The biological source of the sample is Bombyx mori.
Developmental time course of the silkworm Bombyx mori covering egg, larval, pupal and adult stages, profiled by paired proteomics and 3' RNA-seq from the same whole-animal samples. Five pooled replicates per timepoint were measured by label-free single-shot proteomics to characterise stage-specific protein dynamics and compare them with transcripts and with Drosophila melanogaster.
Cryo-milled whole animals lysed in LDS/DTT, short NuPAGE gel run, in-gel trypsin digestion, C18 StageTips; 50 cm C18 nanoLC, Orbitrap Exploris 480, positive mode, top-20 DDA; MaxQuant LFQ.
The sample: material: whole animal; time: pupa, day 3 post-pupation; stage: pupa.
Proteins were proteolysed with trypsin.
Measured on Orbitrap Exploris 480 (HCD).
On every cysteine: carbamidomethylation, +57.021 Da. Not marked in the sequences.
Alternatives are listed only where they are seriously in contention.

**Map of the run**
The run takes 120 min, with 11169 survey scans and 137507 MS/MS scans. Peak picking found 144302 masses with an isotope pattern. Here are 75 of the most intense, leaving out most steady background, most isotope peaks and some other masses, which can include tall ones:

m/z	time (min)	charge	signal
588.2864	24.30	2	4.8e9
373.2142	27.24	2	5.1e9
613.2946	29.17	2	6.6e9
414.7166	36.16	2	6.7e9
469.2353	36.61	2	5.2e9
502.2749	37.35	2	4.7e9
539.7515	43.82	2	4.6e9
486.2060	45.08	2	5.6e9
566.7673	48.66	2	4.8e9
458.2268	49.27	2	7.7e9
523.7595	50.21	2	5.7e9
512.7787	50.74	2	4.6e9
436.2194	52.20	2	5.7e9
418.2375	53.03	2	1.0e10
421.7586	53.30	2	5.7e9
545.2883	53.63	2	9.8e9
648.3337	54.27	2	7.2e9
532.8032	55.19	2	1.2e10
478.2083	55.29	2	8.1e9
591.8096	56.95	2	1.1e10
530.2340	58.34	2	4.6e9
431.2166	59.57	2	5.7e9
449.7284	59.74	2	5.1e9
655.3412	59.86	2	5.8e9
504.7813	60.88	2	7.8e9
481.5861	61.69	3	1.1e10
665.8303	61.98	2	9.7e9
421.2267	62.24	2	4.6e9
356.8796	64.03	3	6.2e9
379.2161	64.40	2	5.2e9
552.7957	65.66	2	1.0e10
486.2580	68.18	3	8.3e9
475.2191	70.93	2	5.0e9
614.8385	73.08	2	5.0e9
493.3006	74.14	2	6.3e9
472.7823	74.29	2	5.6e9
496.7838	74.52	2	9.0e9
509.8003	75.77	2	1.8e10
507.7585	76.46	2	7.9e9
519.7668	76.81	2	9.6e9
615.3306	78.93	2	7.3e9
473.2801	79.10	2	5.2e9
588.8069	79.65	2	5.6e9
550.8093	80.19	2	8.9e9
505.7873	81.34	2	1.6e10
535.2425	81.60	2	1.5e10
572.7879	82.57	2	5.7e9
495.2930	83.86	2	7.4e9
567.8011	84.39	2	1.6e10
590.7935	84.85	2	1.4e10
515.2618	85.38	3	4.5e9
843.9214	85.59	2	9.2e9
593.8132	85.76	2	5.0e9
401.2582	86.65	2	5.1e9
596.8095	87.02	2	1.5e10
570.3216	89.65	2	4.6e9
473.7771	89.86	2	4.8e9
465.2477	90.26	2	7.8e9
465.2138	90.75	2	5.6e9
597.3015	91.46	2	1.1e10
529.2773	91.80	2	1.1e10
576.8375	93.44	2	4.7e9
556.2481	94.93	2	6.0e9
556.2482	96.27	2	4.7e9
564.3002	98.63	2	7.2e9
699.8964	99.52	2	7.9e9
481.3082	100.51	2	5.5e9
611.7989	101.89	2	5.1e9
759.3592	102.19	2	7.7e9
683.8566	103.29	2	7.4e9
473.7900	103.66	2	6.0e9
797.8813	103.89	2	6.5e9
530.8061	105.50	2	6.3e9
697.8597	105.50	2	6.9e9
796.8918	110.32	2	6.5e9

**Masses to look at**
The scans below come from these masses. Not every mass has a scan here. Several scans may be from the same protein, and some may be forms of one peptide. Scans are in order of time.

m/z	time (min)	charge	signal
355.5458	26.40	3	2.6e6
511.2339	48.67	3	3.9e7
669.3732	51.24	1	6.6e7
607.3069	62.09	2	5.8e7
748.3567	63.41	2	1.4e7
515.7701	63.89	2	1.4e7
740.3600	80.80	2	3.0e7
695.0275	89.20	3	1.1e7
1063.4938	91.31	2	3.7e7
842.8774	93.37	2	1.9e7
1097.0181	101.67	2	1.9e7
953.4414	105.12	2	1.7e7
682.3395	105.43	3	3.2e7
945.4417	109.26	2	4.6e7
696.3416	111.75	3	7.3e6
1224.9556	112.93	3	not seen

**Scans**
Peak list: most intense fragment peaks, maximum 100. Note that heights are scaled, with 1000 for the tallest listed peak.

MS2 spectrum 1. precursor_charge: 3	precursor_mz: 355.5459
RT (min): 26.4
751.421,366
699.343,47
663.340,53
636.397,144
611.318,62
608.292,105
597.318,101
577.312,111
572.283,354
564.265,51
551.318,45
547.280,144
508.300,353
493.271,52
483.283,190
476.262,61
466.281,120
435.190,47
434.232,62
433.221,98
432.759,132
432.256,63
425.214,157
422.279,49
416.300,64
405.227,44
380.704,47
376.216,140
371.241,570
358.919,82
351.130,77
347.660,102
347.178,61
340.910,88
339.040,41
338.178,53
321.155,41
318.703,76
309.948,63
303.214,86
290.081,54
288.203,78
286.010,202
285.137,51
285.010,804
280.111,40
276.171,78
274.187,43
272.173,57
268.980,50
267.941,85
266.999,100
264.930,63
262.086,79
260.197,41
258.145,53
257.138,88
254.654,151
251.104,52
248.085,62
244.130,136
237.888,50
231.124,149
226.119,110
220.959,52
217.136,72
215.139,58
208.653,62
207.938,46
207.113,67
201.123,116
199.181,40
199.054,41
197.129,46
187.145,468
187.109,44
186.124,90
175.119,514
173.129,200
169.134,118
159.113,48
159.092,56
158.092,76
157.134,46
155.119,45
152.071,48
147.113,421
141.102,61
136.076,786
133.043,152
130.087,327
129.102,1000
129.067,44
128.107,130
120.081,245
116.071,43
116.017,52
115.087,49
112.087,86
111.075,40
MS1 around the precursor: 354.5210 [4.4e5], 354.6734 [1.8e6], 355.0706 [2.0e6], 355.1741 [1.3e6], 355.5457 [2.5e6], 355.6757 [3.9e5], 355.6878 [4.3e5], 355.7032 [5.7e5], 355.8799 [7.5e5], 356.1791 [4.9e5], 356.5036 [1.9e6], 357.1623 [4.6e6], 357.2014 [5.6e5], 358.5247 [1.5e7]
Possible identities:
1. VTIDKHPVR, secure, 99%
Source protein: CTD nuclear envelope phosphatase 1 homolog (A0A8R2G7N5)
Identified fragments:
| m/z | ion |
|---|---|
| 175.119 | y1 +R |
| 274.187 | y2 +V |
| 371.241 | y3 +P |
| 186.124 | y3 2+ |
| 508.300 | y4 +H |
| 254.654 | y4 2+ |
| 636.397 | y5 +K |
| 318.703 | y5 2+ |
| 751.421 | y6 +D |
| 376.216 | y6 2+ |
| 432.759 | y7 2+ +I |
| 483.283 | y8 2+ +T |
| 201.123 | b2 +VT |
| 158.092 | y1-NH3 |
| 173.129 | a2 |
| 112.087 | immonium R-NH3 |

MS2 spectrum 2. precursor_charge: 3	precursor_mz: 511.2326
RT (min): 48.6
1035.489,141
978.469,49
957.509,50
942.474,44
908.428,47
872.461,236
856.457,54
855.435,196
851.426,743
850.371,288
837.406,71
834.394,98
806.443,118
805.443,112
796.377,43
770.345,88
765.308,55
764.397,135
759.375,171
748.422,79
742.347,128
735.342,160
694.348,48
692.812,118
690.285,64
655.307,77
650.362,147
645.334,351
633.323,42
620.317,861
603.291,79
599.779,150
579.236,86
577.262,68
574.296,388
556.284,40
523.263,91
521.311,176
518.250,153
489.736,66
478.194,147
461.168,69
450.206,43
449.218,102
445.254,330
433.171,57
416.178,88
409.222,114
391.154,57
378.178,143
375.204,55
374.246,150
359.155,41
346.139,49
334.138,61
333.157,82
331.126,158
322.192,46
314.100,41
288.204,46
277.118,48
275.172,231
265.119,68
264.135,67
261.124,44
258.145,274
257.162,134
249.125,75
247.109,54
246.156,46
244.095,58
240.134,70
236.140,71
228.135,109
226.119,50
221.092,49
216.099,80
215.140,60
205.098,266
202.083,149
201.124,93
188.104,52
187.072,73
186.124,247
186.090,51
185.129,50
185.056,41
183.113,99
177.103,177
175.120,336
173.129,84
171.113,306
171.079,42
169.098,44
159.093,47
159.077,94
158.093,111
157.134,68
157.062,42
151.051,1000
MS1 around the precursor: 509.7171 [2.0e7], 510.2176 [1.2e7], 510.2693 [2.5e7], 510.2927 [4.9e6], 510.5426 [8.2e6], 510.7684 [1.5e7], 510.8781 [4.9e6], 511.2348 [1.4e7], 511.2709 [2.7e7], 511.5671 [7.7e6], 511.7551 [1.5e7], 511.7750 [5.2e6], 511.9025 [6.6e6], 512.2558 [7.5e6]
Possible identities:
1. FGEYGKDDPNSFR, secure, 99%
Source protein: Protein transport protein SEC23 (A0A8R1WF59)
Identified fragments:
| m/z | ion |
|---|---|
| 175.120 | y1 +R |
| 322.192 | y2 +F |
| 409.222 | y3 +S |
| 523.263 | y4 +N |
| 620.317 | y5 +P |
| 735.342 | y6 +D |
| 850.371 | y7 +D |
| 978.469 | y8 +K |
| 489.736 | y8 2+ |
| 1035.489 | y9 +G |
| 518.250 | y9 2+ |
| 599.779 | y10 2+ +Y |
| 692.812 | y12 2+ +GE |
| 205.098 | b2 +FG |
| 334.138 | b3 +E |
| 158.093 | y1-NH3 |
| 603.291 | y5-NH3 |
| 177.103 | a2 |
| 359.155 | KDD internal |
| 416.178 | GKDD internal |

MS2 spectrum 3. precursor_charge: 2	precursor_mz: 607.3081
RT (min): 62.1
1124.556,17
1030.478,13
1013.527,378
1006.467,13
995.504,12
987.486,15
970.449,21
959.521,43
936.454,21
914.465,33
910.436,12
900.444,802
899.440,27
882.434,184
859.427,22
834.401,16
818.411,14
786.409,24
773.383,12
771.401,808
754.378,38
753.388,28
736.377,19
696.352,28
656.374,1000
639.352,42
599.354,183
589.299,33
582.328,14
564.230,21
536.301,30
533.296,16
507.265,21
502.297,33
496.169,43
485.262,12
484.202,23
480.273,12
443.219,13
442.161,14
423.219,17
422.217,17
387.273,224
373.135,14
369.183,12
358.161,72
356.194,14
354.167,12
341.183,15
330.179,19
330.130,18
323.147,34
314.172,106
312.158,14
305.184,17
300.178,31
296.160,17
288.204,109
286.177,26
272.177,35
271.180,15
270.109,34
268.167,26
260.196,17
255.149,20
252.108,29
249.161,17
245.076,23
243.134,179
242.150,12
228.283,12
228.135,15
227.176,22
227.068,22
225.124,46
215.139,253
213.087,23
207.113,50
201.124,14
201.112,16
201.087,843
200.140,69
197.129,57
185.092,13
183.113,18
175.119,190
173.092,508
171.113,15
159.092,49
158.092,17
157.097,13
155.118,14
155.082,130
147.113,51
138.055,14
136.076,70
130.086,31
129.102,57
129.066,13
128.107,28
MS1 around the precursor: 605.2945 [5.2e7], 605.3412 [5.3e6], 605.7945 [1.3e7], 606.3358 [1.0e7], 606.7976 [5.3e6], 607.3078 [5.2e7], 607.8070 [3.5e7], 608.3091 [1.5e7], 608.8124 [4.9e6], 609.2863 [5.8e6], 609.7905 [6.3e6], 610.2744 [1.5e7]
Possible identities:
1. AEIEDGPDVLR, secure, 99%
Source protein: Protein transport protein SEC23 (A0A8R1WF59)
Identified fragments:
| m/z | ion |
|---|---|
| 175.119 | y1 +R |
| 288.204 | y2 +L |
| 387.273 | y3 +V |
| 502.297 | y4 +D |
| 599.354 | y5 +P |
| 300.178 | y5 2+ |
| 656.374 | y6 +G |
| 771.401 | y7 +D |
| 900.444 | y8 +E |
| 1013.527 | y9 +I |
| 507.265 | y9 2+ |
| 201.087 | b2 +AE |
| 314.172 | b3 +I |
| 443.219 | b4 +E |
| 158.092 | y1-NH3 |
| 271.180 | y2-NH3 |
| 582.328 | y5-NH3 |
| 639.352 | y6-NH3 |
| 753.388 | y7-H2O |
| 754.378 | y7-NH3 |
| 882.434 | y8-H2O |
| 1124.556 | y10-H2O |
| 296.160 | b3-H2O |
| 173.092 | a2 |
| 286.177 | a3 |
| 155.082 | GP internal |
| 185.092 | PD-CO internal |
| 213.087 | PD internal |
| 215.139 | EI-CO internal |
| 225.124 | EI-H2O internal |
| 227.068 | ED-H2O internal |
| 243.134 | EI internal |
| 245.076 | ED internal |
| 270.109 | DGP internal |
| 312.158 | PDV internal |
| 358.161 | IED internal |

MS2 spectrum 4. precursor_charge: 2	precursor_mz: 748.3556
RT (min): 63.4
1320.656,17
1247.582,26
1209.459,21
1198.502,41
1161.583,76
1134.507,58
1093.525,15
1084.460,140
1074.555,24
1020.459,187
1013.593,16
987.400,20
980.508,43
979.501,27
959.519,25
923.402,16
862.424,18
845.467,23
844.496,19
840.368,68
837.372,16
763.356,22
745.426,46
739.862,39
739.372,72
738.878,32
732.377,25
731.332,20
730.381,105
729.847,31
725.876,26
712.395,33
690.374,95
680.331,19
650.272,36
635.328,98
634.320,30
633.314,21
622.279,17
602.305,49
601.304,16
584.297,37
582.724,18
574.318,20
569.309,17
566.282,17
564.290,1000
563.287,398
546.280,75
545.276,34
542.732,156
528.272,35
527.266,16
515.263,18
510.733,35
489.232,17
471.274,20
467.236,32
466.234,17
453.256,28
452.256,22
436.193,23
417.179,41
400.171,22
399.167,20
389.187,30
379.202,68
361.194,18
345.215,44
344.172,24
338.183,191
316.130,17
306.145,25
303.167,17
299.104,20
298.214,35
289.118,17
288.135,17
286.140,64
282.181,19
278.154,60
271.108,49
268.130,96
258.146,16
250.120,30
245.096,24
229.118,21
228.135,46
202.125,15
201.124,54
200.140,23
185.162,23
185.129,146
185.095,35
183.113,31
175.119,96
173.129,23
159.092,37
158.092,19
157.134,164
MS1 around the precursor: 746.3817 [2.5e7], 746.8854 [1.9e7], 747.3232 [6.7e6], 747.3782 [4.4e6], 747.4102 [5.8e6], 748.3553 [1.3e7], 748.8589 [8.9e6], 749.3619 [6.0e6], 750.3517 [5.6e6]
Possible identities:
1. AILNPM[Oxidation]CQVDYR, secure, 99%
Source protein: Protein transport protein SEC23 (A0A8R1WF59)
Identified fragments:
| m/z | ion |
|---|---|
| 175.119 | y1 +R |
| 338.183 | y2 +Y |
| 680.331 | y5 +QVD |
| 840.368 | y6 +C |
| 987.400 | y7 +M[Oxidation] |
| 1084.460 | y8 +P |
| 542.732 | y8 2+ |
| 1198.502 | y9 +N |
| 185.129 | b2 +AI |
| 298.214 | b3 +L |
| 158.092 | y1-NH3 |
| 923.402 | y7-CH4SO |
| 1020.459 | y8-CH4SO |
| 510.733 | y8-CH4SO 2+ |
| 1134.507 | y9-CH4SO |
| 1247.582 | y10-CH4SO |
| 979.501 | b9-CH4SO |
| 157.134 | a2 |

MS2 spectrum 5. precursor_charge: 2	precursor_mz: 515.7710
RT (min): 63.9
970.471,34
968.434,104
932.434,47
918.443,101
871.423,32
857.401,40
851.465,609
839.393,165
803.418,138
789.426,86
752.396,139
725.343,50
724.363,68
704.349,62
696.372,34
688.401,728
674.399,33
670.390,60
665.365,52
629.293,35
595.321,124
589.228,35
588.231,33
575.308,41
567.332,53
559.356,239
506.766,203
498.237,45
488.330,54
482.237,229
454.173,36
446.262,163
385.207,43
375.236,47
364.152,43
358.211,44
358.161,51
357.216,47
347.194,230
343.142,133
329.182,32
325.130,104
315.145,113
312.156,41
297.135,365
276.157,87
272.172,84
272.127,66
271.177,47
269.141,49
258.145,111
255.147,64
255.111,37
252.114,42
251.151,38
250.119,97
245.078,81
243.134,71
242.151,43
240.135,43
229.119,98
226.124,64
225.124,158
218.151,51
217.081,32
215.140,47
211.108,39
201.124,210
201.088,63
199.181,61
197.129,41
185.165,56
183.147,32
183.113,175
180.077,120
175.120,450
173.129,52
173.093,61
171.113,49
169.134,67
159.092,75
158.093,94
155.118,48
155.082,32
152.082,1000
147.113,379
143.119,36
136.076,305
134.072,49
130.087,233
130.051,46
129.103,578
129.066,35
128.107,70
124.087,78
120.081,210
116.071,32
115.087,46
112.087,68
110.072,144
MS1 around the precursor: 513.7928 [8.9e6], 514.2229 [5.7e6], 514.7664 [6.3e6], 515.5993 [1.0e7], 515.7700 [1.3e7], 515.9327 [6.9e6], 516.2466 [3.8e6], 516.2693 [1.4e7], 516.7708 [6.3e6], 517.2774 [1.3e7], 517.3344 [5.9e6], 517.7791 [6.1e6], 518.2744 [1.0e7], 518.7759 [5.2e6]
Possible identities:
1. [Acetyl]-HYEALSLR, probable, 85%
Source protein: Protein transport protein SEC23 (A0A8R1WF59)
Identified fragments:
| m/z | ion |
|---|---|
| 175.120 | y1 +R |
| 375.236 | y3 +SL |
| 559.356 | y5 +AL |
| 688.401 | y6 +E |
| 851.465 | y7 +Y |
| 180.077 | b1 +[Acetyl]-H |
| 343.142 | b2 +Y |
| 158.093 | y1-NH3 |
| 271.177 | y2-NH3 |
| 358.211 | y3-NH3 |
| 670.390 | y6-H2O |
| 325.130 | b2-H2O |
| 454.173 | b3-H2O |
| 152.082 | a1 |
| 315.145 | a2 |
| 506.766 | precursor-H2O 2+ |
| 364.152 | YEA internal |
| 110.072 | immonium H |
| 112.087 | immonium R-NH3 |
| 136.076 | immonium Y |

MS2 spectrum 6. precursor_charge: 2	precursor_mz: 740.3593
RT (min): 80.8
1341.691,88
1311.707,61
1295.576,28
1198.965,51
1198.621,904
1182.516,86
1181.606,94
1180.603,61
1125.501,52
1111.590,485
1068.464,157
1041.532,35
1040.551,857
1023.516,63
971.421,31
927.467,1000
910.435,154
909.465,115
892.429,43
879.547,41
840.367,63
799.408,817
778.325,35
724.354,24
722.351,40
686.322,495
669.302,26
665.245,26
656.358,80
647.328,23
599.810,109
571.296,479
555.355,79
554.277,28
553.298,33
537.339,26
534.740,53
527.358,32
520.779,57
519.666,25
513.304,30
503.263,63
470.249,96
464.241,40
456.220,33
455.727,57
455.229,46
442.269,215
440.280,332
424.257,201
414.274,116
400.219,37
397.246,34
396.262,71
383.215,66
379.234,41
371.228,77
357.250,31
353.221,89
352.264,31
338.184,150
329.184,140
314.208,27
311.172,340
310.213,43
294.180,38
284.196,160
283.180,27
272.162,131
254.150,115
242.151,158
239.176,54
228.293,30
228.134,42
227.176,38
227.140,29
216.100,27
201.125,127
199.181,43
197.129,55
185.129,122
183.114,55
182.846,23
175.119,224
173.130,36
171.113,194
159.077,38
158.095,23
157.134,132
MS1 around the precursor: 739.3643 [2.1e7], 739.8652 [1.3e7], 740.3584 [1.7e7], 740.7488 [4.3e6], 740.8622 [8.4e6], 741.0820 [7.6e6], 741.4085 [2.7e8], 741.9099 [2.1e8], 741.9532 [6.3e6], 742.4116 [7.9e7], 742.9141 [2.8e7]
Relative to scan 4, this peptide measures about 15.99 Da lighter. Shared peaks include that scan's b2, y1, y2 and y6. Shifted by that mass, divided by the ion's charge: that scan's y7 to 971.421, y8 to 1068.464, y8 2+ to 534.740, y9 to 1182.516.
Possible identities:
1. AILNPMCQVDYR, probable, 90%
Source protein: Protein transport protein SEC23 (A0A8R1WF59)
Identified fragments:
| m/z | ion |
|---|---|
| 175.119 | y1 +R |
| 338.184 | y2 +Y |
| 840.367 | y6 |
| 971.421 | y7 +M |
| 1068.464 | y8 +P |
| 534.740 | y8 2+ |
| 1182.516 | y9 +N |
| 1295.576 | y10 +L |
| 185.129 | b2 +AI |
| 158.095 | y1-NH3 |
| 910.435 | b8-H2O |
| 1125.501 | b10-NH3 |
| 157.134 | a2 |

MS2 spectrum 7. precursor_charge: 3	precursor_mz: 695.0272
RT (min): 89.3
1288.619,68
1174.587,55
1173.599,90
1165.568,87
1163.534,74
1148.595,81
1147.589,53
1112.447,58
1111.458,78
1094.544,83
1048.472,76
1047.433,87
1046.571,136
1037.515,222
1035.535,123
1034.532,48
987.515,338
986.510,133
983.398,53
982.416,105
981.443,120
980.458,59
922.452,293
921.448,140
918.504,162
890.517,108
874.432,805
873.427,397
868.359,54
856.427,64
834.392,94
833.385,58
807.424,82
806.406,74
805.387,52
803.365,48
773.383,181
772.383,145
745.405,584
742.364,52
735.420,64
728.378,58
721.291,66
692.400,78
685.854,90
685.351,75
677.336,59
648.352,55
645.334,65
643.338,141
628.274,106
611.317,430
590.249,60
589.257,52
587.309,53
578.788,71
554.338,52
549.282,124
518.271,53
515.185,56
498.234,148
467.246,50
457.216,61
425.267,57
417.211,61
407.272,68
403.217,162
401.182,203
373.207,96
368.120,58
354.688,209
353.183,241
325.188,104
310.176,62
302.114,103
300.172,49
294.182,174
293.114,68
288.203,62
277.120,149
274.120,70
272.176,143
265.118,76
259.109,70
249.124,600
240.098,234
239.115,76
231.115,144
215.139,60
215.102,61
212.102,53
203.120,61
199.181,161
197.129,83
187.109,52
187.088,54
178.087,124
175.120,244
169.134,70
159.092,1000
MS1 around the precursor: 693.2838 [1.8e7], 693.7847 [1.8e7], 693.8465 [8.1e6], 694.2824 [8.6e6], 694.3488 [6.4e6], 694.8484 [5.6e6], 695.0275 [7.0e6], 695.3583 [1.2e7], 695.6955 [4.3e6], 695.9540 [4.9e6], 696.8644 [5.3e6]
Possible identities:
1. ERPDLPPIQYEPVLCTR, secure, 99%
Source protein: Protein transport protein SEC23 (A0A8R1WF59)
Identified fragments:
| m/z | ion |
|---|---|
| 175.120 | y1 +R |
| 549.282 | y4 +LCT |
| 648.352 | y5 +V |
| 745.405 | y6 +P |
| 373.207 | y6 2+ |
| 1037.515 | y8 +YE |
| 1165.568 | y9 +Q |
| 498.234 | b4 |
| 611.317 | b5 +L |
| 354.688 | b6 2+ +P |
| 403.217 | b7 2+ +P |
| 918.504 | b8 +I |
| 1046.571 | b9 +Q |
| 728.378 | y6-NH3 |
| 856.427 | y7-H2O |
| 890.517 | a8 |
Likely also present: VDWLTESMHLR (2+), giving b2 215.102, y2 288.203, b3 401.182, y3 425.267, y5 643.338, y6 772.383, y7 873.427, y8 986.510

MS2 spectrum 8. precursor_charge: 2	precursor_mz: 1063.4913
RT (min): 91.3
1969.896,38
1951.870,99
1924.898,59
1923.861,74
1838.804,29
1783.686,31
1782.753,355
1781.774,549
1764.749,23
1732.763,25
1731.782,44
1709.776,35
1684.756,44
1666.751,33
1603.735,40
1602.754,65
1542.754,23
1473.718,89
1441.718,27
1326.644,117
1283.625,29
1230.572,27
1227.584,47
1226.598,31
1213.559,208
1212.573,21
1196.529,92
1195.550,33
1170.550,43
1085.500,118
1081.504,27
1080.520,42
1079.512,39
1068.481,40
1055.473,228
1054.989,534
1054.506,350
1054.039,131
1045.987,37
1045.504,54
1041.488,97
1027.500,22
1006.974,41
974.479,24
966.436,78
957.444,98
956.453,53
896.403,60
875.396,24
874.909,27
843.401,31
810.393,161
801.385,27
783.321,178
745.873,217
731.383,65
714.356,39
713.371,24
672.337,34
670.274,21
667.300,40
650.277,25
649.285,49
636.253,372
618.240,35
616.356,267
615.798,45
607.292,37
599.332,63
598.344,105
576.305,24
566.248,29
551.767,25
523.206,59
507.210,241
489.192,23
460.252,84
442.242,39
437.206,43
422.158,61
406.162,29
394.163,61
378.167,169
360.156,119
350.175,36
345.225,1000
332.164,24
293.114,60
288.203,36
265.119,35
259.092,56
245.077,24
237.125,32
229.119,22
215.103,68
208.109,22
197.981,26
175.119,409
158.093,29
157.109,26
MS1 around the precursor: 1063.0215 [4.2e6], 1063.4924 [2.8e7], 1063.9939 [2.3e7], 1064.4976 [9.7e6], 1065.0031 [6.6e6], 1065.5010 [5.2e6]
Possible identities:
1. [Acetyl]-ATYEEFIQQNEDRDGIR, secure, 99%
Source protein: Protein transport protein SEC23 (A0A8R1WF59)
Identified fragments:
| m/z | ion |
|---|---|
| 175.119 | y1 +R |
| 288.203 | y2 +I |
| 345.225 | y3 +G |
| 460.252 | y4 +D |
| 616.356 | y5 +R |
| 731.383 | y6 +D |
| 974.479 | y8 +NE |
| 551.767 | y9 2+ +Q |
| 1230.572 | y10 +Q |
| 615.798 | y10 2+ |
| 672.337 | y11 2+ +I |
| 745.873 | y12 2+ +F |
| 810.393 | y13 2+ +E |
| 874.909 | y14 2+ +E |
| 956.453 | y15 2+ +Y |
| 1006.974 | y16 2+ +T |
| 215.103 | b2 +[Acetyl]-AT |
| 378.167 | b3 +Y |
| 507.210 | b4 +E |
| 636.253 | b5 +E |
| 783.321 | b6 +F |
| 896.403 | b7 +I |
| 1666.751 | b13 |
| 1781.774 | b14 +D |
| 1838.804 | b15 +G |
| 1951.870 | b16 +I |
| 157.109 | y1-H2O |
| 158.093 | y1-NH3 |
| 442.242 | y4-H2O |
| 598.344 | y5-H2O |
| 599.332 | y5-NH3 |
| 713.371 | y6-H2O |
| 714.356 | y6-NH3 |
| 843.401 | y7-NH3 |
| 957.444 | y8-NH3 |
| 1085.500 | y9-NH3 |
| 1212.573 | y10-H2O |
| 1213.559 | y10-NH3 |
| 1326.644 | y11-NH3 |
| 1473.718 | y12-NH3 |
| 1602.754 | y13-NH3 |
| 801.385 | y13-H2O 2+ |
| 1731.782 | y14-NH3 |
| 360.156 | b3-H2O |
| 489.192 | b4-H2O |
| 618.240 | b5-H2O |
| 1764.749 | b14-NH3 |
| 350.175 | a3 |
| 1054.989 | precursor-NH3 2+ |
| 237.125 | TY-CO internal |
| 245.077 | ED internal |
| 259.092 | EE internal |
| 265.119 | TY internal |
| 293.114 | YE internal |
| 394.163 | TYE internal |
| 406.162 | EEF internal |
| 422.158 | YEE internal |
| 523.206 | TYEE internal |

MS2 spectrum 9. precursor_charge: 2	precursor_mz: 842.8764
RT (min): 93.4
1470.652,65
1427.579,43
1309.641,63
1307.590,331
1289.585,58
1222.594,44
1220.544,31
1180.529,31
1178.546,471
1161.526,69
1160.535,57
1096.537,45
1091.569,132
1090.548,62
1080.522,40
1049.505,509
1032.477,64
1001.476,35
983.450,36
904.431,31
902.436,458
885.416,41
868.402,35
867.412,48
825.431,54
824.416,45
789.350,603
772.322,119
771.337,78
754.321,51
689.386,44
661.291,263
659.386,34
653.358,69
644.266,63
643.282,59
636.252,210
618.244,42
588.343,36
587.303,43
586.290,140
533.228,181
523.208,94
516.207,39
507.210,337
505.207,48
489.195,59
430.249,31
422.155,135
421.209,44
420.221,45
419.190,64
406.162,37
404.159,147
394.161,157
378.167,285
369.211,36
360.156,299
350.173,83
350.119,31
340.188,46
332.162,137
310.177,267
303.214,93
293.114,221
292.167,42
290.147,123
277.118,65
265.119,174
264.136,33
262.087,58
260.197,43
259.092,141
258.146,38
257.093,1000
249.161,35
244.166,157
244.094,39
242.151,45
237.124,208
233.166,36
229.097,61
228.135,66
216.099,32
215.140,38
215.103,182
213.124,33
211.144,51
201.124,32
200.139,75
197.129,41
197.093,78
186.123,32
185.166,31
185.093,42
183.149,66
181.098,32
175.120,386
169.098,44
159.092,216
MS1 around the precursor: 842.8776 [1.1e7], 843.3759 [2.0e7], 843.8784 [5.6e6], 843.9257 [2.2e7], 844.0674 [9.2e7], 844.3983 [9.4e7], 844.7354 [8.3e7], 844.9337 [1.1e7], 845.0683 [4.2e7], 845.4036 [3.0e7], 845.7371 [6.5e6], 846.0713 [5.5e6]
Against scan 8, this peptide measures about 441.23 Da lighter. Shared peaks include that scan's b2, b3, b4, b5 and y1. Moved by the same mass: scan 8's y6 to 290.147 (y2 here), y10 to 789.350 (y6 here).
Possible identities:
1. [Acetyl]-ATYEEFIQQNEDR, secure, 99%
Source protein: Protein transport protein SEC23 (A0A8R1WF59)
Identified fragments:
| m/z | ion |
|---|---|
| 175.120 | y1 +R |
| 290.147 | y2 +D |
| 419.190 | y3 +E |
| 533.228 | y4 +N |
| 661.291 | y5 +Q |
| 789.350 | y6 +Q |
| 902.436 | y7 +I |
| 1049.505 | y8 +F |
| 1178.546 | y9 +E |
| 1307.590 | y10 +E |
| 1470.652 | y11 +Y |
| 215.103 | b2 +[Acetyl]-AT |
| 378.167 | b3 +Y |
| 507.210 | b4 +E |
| 636.252 | b5 +E |
| 516.207 | y4-NH3 |
| 643.282 | y5-H2O |
| 644.266 | y5-NH3 |
| 771.337 | y6-H2O |
| 772.322 | y6-NH3 |
| 885.416 | y7-NH3 |
| 1032.477 | y8-NH3 |
| 1160.535 | y9-H2O |
| 1161.526 | y9-NH3 |
| 1289.585 | y10-H2O |
| 197.093 | b2-H2O |
| 360.156 | b3-H2O |
| 489.195 | b4-H2O |
| 618.244 | b5-H2O |
| 350.173 | a3 |
| 216.099 | NE-CO internal |
| 237.124 | TY-CO internal |
| 242.151 | IQ internal |
| 244.094 | NE internal |
| 259.092 | EE internal |
| 265.119 | TY internal |
| 277.118 | EF internal |
| 293.114 | YE internal |
| 394.161 | TYE internal |
| 406.162 | EEF internal |
| 422.155 | YEE internal |
| 523.208 | TYEE internal |

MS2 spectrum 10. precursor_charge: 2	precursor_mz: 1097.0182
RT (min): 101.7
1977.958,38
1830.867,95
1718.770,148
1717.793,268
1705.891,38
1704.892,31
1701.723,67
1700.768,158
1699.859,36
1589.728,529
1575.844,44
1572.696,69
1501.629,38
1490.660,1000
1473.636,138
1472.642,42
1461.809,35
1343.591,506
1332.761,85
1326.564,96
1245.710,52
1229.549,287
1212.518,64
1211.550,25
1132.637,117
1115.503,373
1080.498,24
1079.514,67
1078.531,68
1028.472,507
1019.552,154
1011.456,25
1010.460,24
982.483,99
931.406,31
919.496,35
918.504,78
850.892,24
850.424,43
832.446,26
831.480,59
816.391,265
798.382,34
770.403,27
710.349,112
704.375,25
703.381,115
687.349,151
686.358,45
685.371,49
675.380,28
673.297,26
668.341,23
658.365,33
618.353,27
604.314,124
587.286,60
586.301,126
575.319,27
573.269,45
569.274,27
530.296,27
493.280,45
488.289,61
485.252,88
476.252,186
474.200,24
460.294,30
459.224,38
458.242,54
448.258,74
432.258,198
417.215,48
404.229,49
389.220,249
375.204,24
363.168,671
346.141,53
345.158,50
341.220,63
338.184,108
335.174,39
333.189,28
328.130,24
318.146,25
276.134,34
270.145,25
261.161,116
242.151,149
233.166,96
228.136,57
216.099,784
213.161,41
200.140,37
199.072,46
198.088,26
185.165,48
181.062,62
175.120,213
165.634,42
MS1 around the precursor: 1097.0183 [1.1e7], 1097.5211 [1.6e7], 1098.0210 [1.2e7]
Possible identities:
1. SQFLQVFNNSPDETTFYR, secure, 99%
Source protein: Protein transport protein SEC23 (A0A8R1WF59)
Identified fragments:
| m/z | ion |
|---|---|
| 175.120 | y1 +R |
| 338.184 | y2 +Y |
| 485.252 | y3 +F |
| 586.301 | y4 +T |
| 687.349 | y5 +T |
| 816.391 | y6 +E |
| 1028.472 | y8 +PD |
| 1115.503 | y9 +S |
| 1229.549 | y10 +N |
| 1343.591 | y11 +N |
| 1490.660 | y12 +F |
| 1589.728 | y13 +V |
| 1717.793 | y14 +Q |
| 1830.867 | y15 +L |
| 1977.958 | y16 +F |
| 216.099 | b2 +SQ |
| 363.168 | b3 +F |
| 476.252 | b4 +L |
| 604.314 | b5 +Q |
| 703.381 | b6 +V |
| 1078.531 | b9 +FNN |
| 569.274 | y4-NH3 |
| 798.382 | y6-H2O |
| 1010.460 | y8-H2O |
| 1212.518 | y10-NH3 |
| 1326.564 | y11-NH3 |
| 1472.642 | y12-H2O |
| 1473.636 | y12-NH3 |
| 1572.696 | y13-NH3 |
| 1700.768 | y14-NH3 |
| 850.892 | y14-NH3 2+ |
| 198.088 | b2-H2O |
| 199.072 | b2-NH3 |
| 345.158 | b3-H2O |
| 346.141 | b3-NH3 |
| 458.242 | b4-H2O |
| 459.224 | b4-NH3 |
| 587.286 | b5-NH3 |
| 685.371 | b6-H2O |
| 686.358 | b6-NH3 |
| 832.446 | b7-H2O |
| 335.174 | a3 |
| 448.258 | a4 |
| 200.140 | QV-CO internal |
| 228.136 | QV internal |
| 233.166 | FL-CO internal |
| 242.151 | LQ internal |
| 261.161 | FL internal |
| 276.134 | QF internal |
| 341.220 | LQV internal |
| 375.204 | QVF internal |
| 389.220 | QFL internal |
| 488.289 | FLQV internal |
| 1011.456 | y8-H2O isotope |

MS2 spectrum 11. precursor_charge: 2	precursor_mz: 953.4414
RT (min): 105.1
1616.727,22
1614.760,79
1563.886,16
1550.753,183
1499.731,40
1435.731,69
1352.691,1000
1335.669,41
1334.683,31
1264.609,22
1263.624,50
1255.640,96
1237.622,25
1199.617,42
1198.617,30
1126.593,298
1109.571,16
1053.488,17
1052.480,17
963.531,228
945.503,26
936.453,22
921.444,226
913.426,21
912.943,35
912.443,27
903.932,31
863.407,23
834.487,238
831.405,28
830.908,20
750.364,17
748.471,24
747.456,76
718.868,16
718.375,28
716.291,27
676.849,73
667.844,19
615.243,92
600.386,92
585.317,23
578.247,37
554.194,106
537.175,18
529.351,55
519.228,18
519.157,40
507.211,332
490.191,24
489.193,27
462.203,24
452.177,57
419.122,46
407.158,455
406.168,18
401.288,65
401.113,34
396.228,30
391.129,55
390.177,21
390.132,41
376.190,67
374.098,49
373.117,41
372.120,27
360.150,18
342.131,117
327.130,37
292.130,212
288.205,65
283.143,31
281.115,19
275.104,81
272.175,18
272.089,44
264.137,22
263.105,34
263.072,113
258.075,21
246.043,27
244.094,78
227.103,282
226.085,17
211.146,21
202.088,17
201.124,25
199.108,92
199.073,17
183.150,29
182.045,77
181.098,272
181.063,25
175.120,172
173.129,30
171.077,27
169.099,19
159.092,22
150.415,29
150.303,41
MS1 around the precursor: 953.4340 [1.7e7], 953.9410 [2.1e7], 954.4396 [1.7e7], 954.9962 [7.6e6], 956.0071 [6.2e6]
Possible identities:
1. YQDM[Oxidation]PEYESFAQLLR, secure, 99%
Source protein: Protein transport protein SEC23 (A0A8R1WF59)
Identified fragments:
| m/z | ion |
|---|---|
| 175.120 | y1 +R |
| 288.205 | y2 +L |
| 401.288 | y3 +L |
| 529.351 | y4 +Q |
| 600.386 | y5 +A |
| 747.456 | y6 +F |
| 834.487 | y7 +S |
| 963.531 | y8 +E |
| 1126.593 | y9 +Y |
| 1255.640 | y10 +E |
| 1352.691 | y11 +P |
| 676.849 | y11 2+ |
| 1499.731 | y12 +M[Oxidation] |
| 750.364 | y12 2+ |
| 1614.760 | y13 +D |
| 292.130 | b2 +YQ |
| 407.158 | b3 +D |
| 554.194 | b4 +M[Oxidation] |
| 1109.571 | y9-NH3 |
| 1237.622 | y10-H2O |
| 1334.683 | y11-H2O |
| 1335.669 | y11-NH3 |
| 667.844 | y11-H2O 2+ |
| 1435.731 | y12-CH4SO |
| 1550.753 | y13-CH4SO |
| 275.104 | b2-NH3 |
| 390.132 | b3-NH3 |
| 716.291 | b6-CH4SO |
| 264.137 | a2 |
| 921.444 | precursor-CH4SO 2+ |
| 199.108 | PE-CO internal |
| 227.103 | PE internal |
| 244.094 | QD internal |
| 263.072 | DM[Oxidation] internal |
| 391.129 | QDM[Oxidation] internal |

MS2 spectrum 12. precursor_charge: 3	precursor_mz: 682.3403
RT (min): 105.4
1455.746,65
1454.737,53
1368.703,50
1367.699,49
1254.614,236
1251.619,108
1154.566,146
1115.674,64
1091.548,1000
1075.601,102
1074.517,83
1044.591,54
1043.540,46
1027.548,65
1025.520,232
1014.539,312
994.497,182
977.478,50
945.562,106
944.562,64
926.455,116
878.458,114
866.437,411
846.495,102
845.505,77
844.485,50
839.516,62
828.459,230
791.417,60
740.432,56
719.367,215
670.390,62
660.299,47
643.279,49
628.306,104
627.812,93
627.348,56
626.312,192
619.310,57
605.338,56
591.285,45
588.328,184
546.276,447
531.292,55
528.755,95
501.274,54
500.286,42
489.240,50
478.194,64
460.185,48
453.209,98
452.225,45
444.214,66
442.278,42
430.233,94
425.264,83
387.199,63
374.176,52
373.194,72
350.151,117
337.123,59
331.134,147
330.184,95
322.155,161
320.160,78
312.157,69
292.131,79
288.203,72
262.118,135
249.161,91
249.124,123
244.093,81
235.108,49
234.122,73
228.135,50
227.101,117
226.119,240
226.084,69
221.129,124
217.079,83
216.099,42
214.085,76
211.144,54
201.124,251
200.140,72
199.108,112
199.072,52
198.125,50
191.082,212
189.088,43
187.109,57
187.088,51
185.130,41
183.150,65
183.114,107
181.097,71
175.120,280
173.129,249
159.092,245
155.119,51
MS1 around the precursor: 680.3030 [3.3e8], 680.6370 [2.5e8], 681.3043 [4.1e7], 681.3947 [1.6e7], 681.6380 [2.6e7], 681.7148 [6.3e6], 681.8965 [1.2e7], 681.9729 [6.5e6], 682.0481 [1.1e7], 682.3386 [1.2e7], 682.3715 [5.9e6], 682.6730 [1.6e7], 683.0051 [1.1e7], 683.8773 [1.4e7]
Possible identities:
1. LSENFSLYPQFMYHLR, secure, 99%
Source protein: Protein transport protein SEC23 (A0A8R1WF59)
Identified fragments:
| m/z | ion |
|---|---|
| 175.120 | y1 +R |
| 288.203 | y2 +L |
| 425.264 | y3 +H |
| 588.328 | y4 +Y |
| 719.367 | y5 +M |
| 866.437 | y6 +F |
| 994.497 | y7 +Q |
| 1091.548 | y8 +P |
| 546.276 | y8 2+ |
| 1254.614 | y9 +Y |
| 627.812 | y9 2+ |
| 1367.699 | y10 +L |
| 1454.737 | y11 +S |
| 201.124 | b2 +LS |
| 444.214 | b4 +EN |
| 591.285 | b5 +F |
| 977.478 | y7-NH3 |
| 489.240 | y7-NH3 2+ |
| 1074.517 | y8-NH3 |
| 183.114 | b2-H2O |
| 312.157 | b3-H2O |
| 660.299 | b6-H2O |
| 173.129 | a2 |
| 478.194 | SENF internal |
| 1368.703 | y10 isotope |
| 1455.746 | y11 isotope |

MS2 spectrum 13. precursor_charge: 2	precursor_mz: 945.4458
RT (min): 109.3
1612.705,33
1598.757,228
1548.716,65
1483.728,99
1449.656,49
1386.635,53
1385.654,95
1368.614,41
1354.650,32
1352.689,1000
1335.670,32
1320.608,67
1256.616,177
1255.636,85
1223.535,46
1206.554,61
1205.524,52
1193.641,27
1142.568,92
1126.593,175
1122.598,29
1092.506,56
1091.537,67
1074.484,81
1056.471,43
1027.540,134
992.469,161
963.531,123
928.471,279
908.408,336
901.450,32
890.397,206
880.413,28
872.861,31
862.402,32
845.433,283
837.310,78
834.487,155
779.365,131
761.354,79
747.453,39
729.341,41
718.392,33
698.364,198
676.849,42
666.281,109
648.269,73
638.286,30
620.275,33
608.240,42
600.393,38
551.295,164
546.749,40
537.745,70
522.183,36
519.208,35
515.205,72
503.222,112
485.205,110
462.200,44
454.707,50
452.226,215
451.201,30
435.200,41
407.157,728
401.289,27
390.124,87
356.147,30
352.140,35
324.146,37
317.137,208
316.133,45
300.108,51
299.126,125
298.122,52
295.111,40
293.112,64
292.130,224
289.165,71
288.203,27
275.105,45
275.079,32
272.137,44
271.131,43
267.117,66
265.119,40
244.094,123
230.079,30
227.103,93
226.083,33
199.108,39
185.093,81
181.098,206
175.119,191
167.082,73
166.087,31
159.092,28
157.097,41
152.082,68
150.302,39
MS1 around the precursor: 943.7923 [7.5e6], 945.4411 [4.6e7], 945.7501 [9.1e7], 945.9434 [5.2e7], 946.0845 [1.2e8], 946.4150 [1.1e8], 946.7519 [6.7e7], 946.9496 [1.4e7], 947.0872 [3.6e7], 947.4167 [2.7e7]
Against scan 11, the neutral mass is about 15.99 Da lighter. The peaks in common include scan 11's y3, y6, y7, y8, y9, y10, y11 and y11 2+. Moved by the same mass: scan 11's y12 to 1483.728, y13 to 1598.757.
Possible identities:
1. YQDMPEYESFAQLLR, secure, 99%
Source protein: Protein transport protein SEC23 (A0A8R1WF59)
Identified fragments:
| m/z | ion |
|---|---|
| 175.119 | y1 +R |
| 288.203 | y2 +L |
| 401.289 | y3 +L |
| 747.453 | y6 +FAQ |
| 834.487 | y7 +S |
| 963.531 | y8 +E |
| 1126.593 | y9 +Y |
| 1255.636 | y10 +E |
| 1352.689 | y11 +P |
| 676.849 | y11 2+ |
| 1483.728 | y12 +M |
| 1598.757 | y13 +D |
| 292.130 | b2 +YQ |
| 407.157 | b3 +D |
| 1335.670 | y11-NH3 |
| 275.105 | b2-NH3 |
| 519.208 | PEYE internal |

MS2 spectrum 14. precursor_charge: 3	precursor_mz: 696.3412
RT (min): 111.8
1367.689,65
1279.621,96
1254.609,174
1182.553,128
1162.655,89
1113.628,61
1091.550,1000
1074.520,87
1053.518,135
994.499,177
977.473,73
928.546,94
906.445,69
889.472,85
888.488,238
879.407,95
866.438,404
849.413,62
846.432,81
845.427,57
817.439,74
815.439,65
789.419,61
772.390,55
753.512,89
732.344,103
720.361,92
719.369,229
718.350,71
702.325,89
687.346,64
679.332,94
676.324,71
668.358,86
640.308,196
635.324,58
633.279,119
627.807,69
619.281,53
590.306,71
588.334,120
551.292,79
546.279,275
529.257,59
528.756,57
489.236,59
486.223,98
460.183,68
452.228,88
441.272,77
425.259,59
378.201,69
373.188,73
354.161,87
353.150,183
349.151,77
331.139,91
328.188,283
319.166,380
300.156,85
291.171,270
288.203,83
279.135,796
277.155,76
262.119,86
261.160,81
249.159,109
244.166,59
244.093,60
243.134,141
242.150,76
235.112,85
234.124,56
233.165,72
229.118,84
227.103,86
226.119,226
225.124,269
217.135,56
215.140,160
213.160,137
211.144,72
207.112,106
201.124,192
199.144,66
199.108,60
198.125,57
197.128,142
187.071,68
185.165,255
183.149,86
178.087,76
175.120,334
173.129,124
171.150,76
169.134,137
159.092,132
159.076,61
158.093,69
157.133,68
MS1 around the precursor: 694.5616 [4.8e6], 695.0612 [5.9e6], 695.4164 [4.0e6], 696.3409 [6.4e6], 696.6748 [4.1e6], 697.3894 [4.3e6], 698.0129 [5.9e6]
Relative to scan 12, the neutral mass is about 42.00 Da heavier. Recurring here: that scan's y5, y6, y7, y8, y8 2+, y9, y9 2+ and y10. Moved by the same mass: that scan's b2 to 243.134, b4 to 486.223, b5 to 633.279.
Possible identities:
1. [Acetyl]-LSENFSLYPQFMYHLR, probable, 90%
Source protein: Protein transport protein SEC23 (A0A8R1WF59)
Identified fragments:
| m/z | ion |
|---|---|
| 175.120 | y1 +R |
| 288.203 | y2 +L |
| 425.259 | y3 +H |
| 588.334 | y4 +Y |
| 719.369 | y5 +M |
| 866.438 | y6 +F |
| 994.499 | y7 +Q |
| 1091.550 | y8 +P |
| 546.279 | y8 2+ |
| 1254.609 | y9 +Y |
| 627.807 | y9 2+ |
| 1367.689 | y10 +L |
| 243.134 | b2 +[Acetyl]-LS |
| 486.223 | b4 +EN |
| 633.279 | b5 +F |
| 158.093 | y1-NH3 |
| 849.413 | y6-NH3 |
| 977.473 | y7-NH3 |
| 489.236 | y7-NH3 2+ |
| 1074.520 | y8-NH3 |
| 225.124 | b2-H2O |
| 354.161 | b3-H2O |
| 215.140 | a2 |
| 331.139 | NFS-H2O internal |
| 349.151 | NFS internal |
| 373.188 | PQF internal |

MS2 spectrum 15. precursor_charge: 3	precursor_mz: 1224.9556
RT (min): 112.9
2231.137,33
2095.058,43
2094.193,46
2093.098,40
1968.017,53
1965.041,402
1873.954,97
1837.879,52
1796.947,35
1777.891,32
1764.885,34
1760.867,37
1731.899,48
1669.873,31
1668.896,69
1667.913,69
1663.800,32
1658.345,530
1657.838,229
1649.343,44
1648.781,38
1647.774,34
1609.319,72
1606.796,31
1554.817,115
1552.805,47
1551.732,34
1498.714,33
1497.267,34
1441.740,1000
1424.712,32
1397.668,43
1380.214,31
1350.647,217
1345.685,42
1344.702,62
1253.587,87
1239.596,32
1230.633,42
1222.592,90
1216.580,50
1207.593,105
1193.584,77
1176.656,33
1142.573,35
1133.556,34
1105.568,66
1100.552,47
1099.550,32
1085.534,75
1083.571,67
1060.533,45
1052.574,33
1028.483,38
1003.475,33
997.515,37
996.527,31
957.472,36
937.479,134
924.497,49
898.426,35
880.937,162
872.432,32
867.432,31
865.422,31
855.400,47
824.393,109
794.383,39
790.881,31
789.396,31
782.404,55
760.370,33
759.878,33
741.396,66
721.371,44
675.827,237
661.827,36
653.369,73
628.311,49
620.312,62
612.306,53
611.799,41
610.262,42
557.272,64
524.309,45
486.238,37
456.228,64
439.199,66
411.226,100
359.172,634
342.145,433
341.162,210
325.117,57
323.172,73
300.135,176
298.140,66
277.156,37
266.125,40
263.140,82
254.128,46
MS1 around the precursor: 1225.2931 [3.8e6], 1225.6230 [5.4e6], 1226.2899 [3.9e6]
Possible identities:
1. NPFPPQYAAISEQHQPAELIPNFSTIEYTITR, probable, 90%
Source protein: Protein transport protein SEC23 (A0A8R1WF59)
Identified fragments:
| m/z | ion |
|---|---|
| 653.369 | y5 |
| 782.404 | y6 +E |
| 996.527 | y8 +TI |
| 1083.571 | y9 +S |
| 1230.633 | y10 +F |
| 1344.702 | y11 +N |
| 1441.740 | y12 +P |
| 721.371 | y12 2+ |
| 1554.817 | y13 +I |
| 1667.913 | y14 +L |
| 1796.947 | y15 +E |
| 1965.041 | y17 +PA |
| 2093.098 | y18 +Q |
| 1609.319 | y28 2+ |
| 1657.838 | y29 2+ +P |
| 1105.568 | y29 3+ |
| 359.172 | b3 +NPF |
| 456.228 | b4 +P |
| 1099.550 | b10 |
| 790.881 | b14 2+ |
| 1003.475 | b18 2+ |
| 1424.712 | y12-NH3 |
| 1649.343 | y29-NH3 2+ |
| 341.162 | b3-H2O |
| 342.145 | b3-NH3 |
| 439.199 | b4-NH3 |
| 898.426 | b8-NH3 |
| 266.125 | QH internal |
| 298.140 | PAE internal |
| 323.172 | PPQ internal |
| 411.226 | PAEL internal |
| 486.238 | PPQY internal |
| 524.309 | PAELI internal |
| 557.272 | PPQYA internal |
| 628.311 | PPQYAA internal |
| 1658.345 | y29 2+ isotope |

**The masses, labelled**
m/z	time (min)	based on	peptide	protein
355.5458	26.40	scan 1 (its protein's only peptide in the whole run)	VTIDKHPVR	CTD nuclear envelope phosphatase 1 homolog (A0A8R2G7N5) (rests on one peptide)
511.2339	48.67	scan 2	FGEYGKDDPNSFR	Protein transport protein SEC23 (A0A8R1WF59)
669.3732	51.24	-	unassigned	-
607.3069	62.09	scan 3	AEIEDGPDVLR	Protein transport protein SEC23 (A0A8R1WF59)
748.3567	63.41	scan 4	AILNPM[Oxidation]CQVDYR	Protein transport protein SEC23 (A0A8R1WF59)
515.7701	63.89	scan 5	[Acetyl]-HYEALSLR	Protein transport protein SEC23 (A0A8R1WF59)
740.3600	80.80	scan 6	AILNPMCQVDYR	Protein transport protein SEC23 (A0A8R1WF59)
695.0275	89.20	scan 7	ERPDLPPIQYEPVLCTR	Protein transport protein SEC23 (A0A8R1WF59)
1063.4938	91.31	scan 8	[Acetyl]-ATYEEFIQQNEDRDGIR	Protein transport protein SEC23 (A0A8R1WF59)
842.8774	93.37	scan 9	[Acetyl]-ATYEEFIQQNEDR	Protein transport protein SEC23 (A0A8R1WF59)
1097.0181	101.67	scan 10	SQFLQVFNNSPDETTFYR	Protein transport protein SEC23 (A0A8R1WF59)
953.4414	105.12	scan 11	YQDM[Oxidation]PEYESFAQLLR	Protein transport protein SEC23 (A0A8R1WF59)
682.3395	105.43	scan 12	LSENFSLYPQFMYHLR	Protein transport protein SEC23 (A0A8R1WF59)
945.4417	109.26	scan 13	YQDMPEYESFAQLLR	Protein transport protein SEC23 (A0A8R1WF59)
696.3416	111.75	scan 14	[Acetyl]-LSENFSLYPQFMYHLR	Protein transport protein SEC23 (A0A8R1WF59)
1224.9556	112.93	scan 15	NPFPPQYAAISEQHQPAELIPNFSTIEYTITR	Protein transport protein SEC23 (A0A8R1WF59)

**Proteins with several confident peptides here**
- Scans 2, 3, 4, 5, 6, 7, 8, 9, 10, 11, 12, 13, 14 and 15: 11 peptides of Protein transport protein SEC23 (A0A8R1WF59). These scans cover residues 2-18, 47-63, 68-79, 92-123, 332-339, 535-545, 558-586, 588-605 and 673-687 of its 773 residues.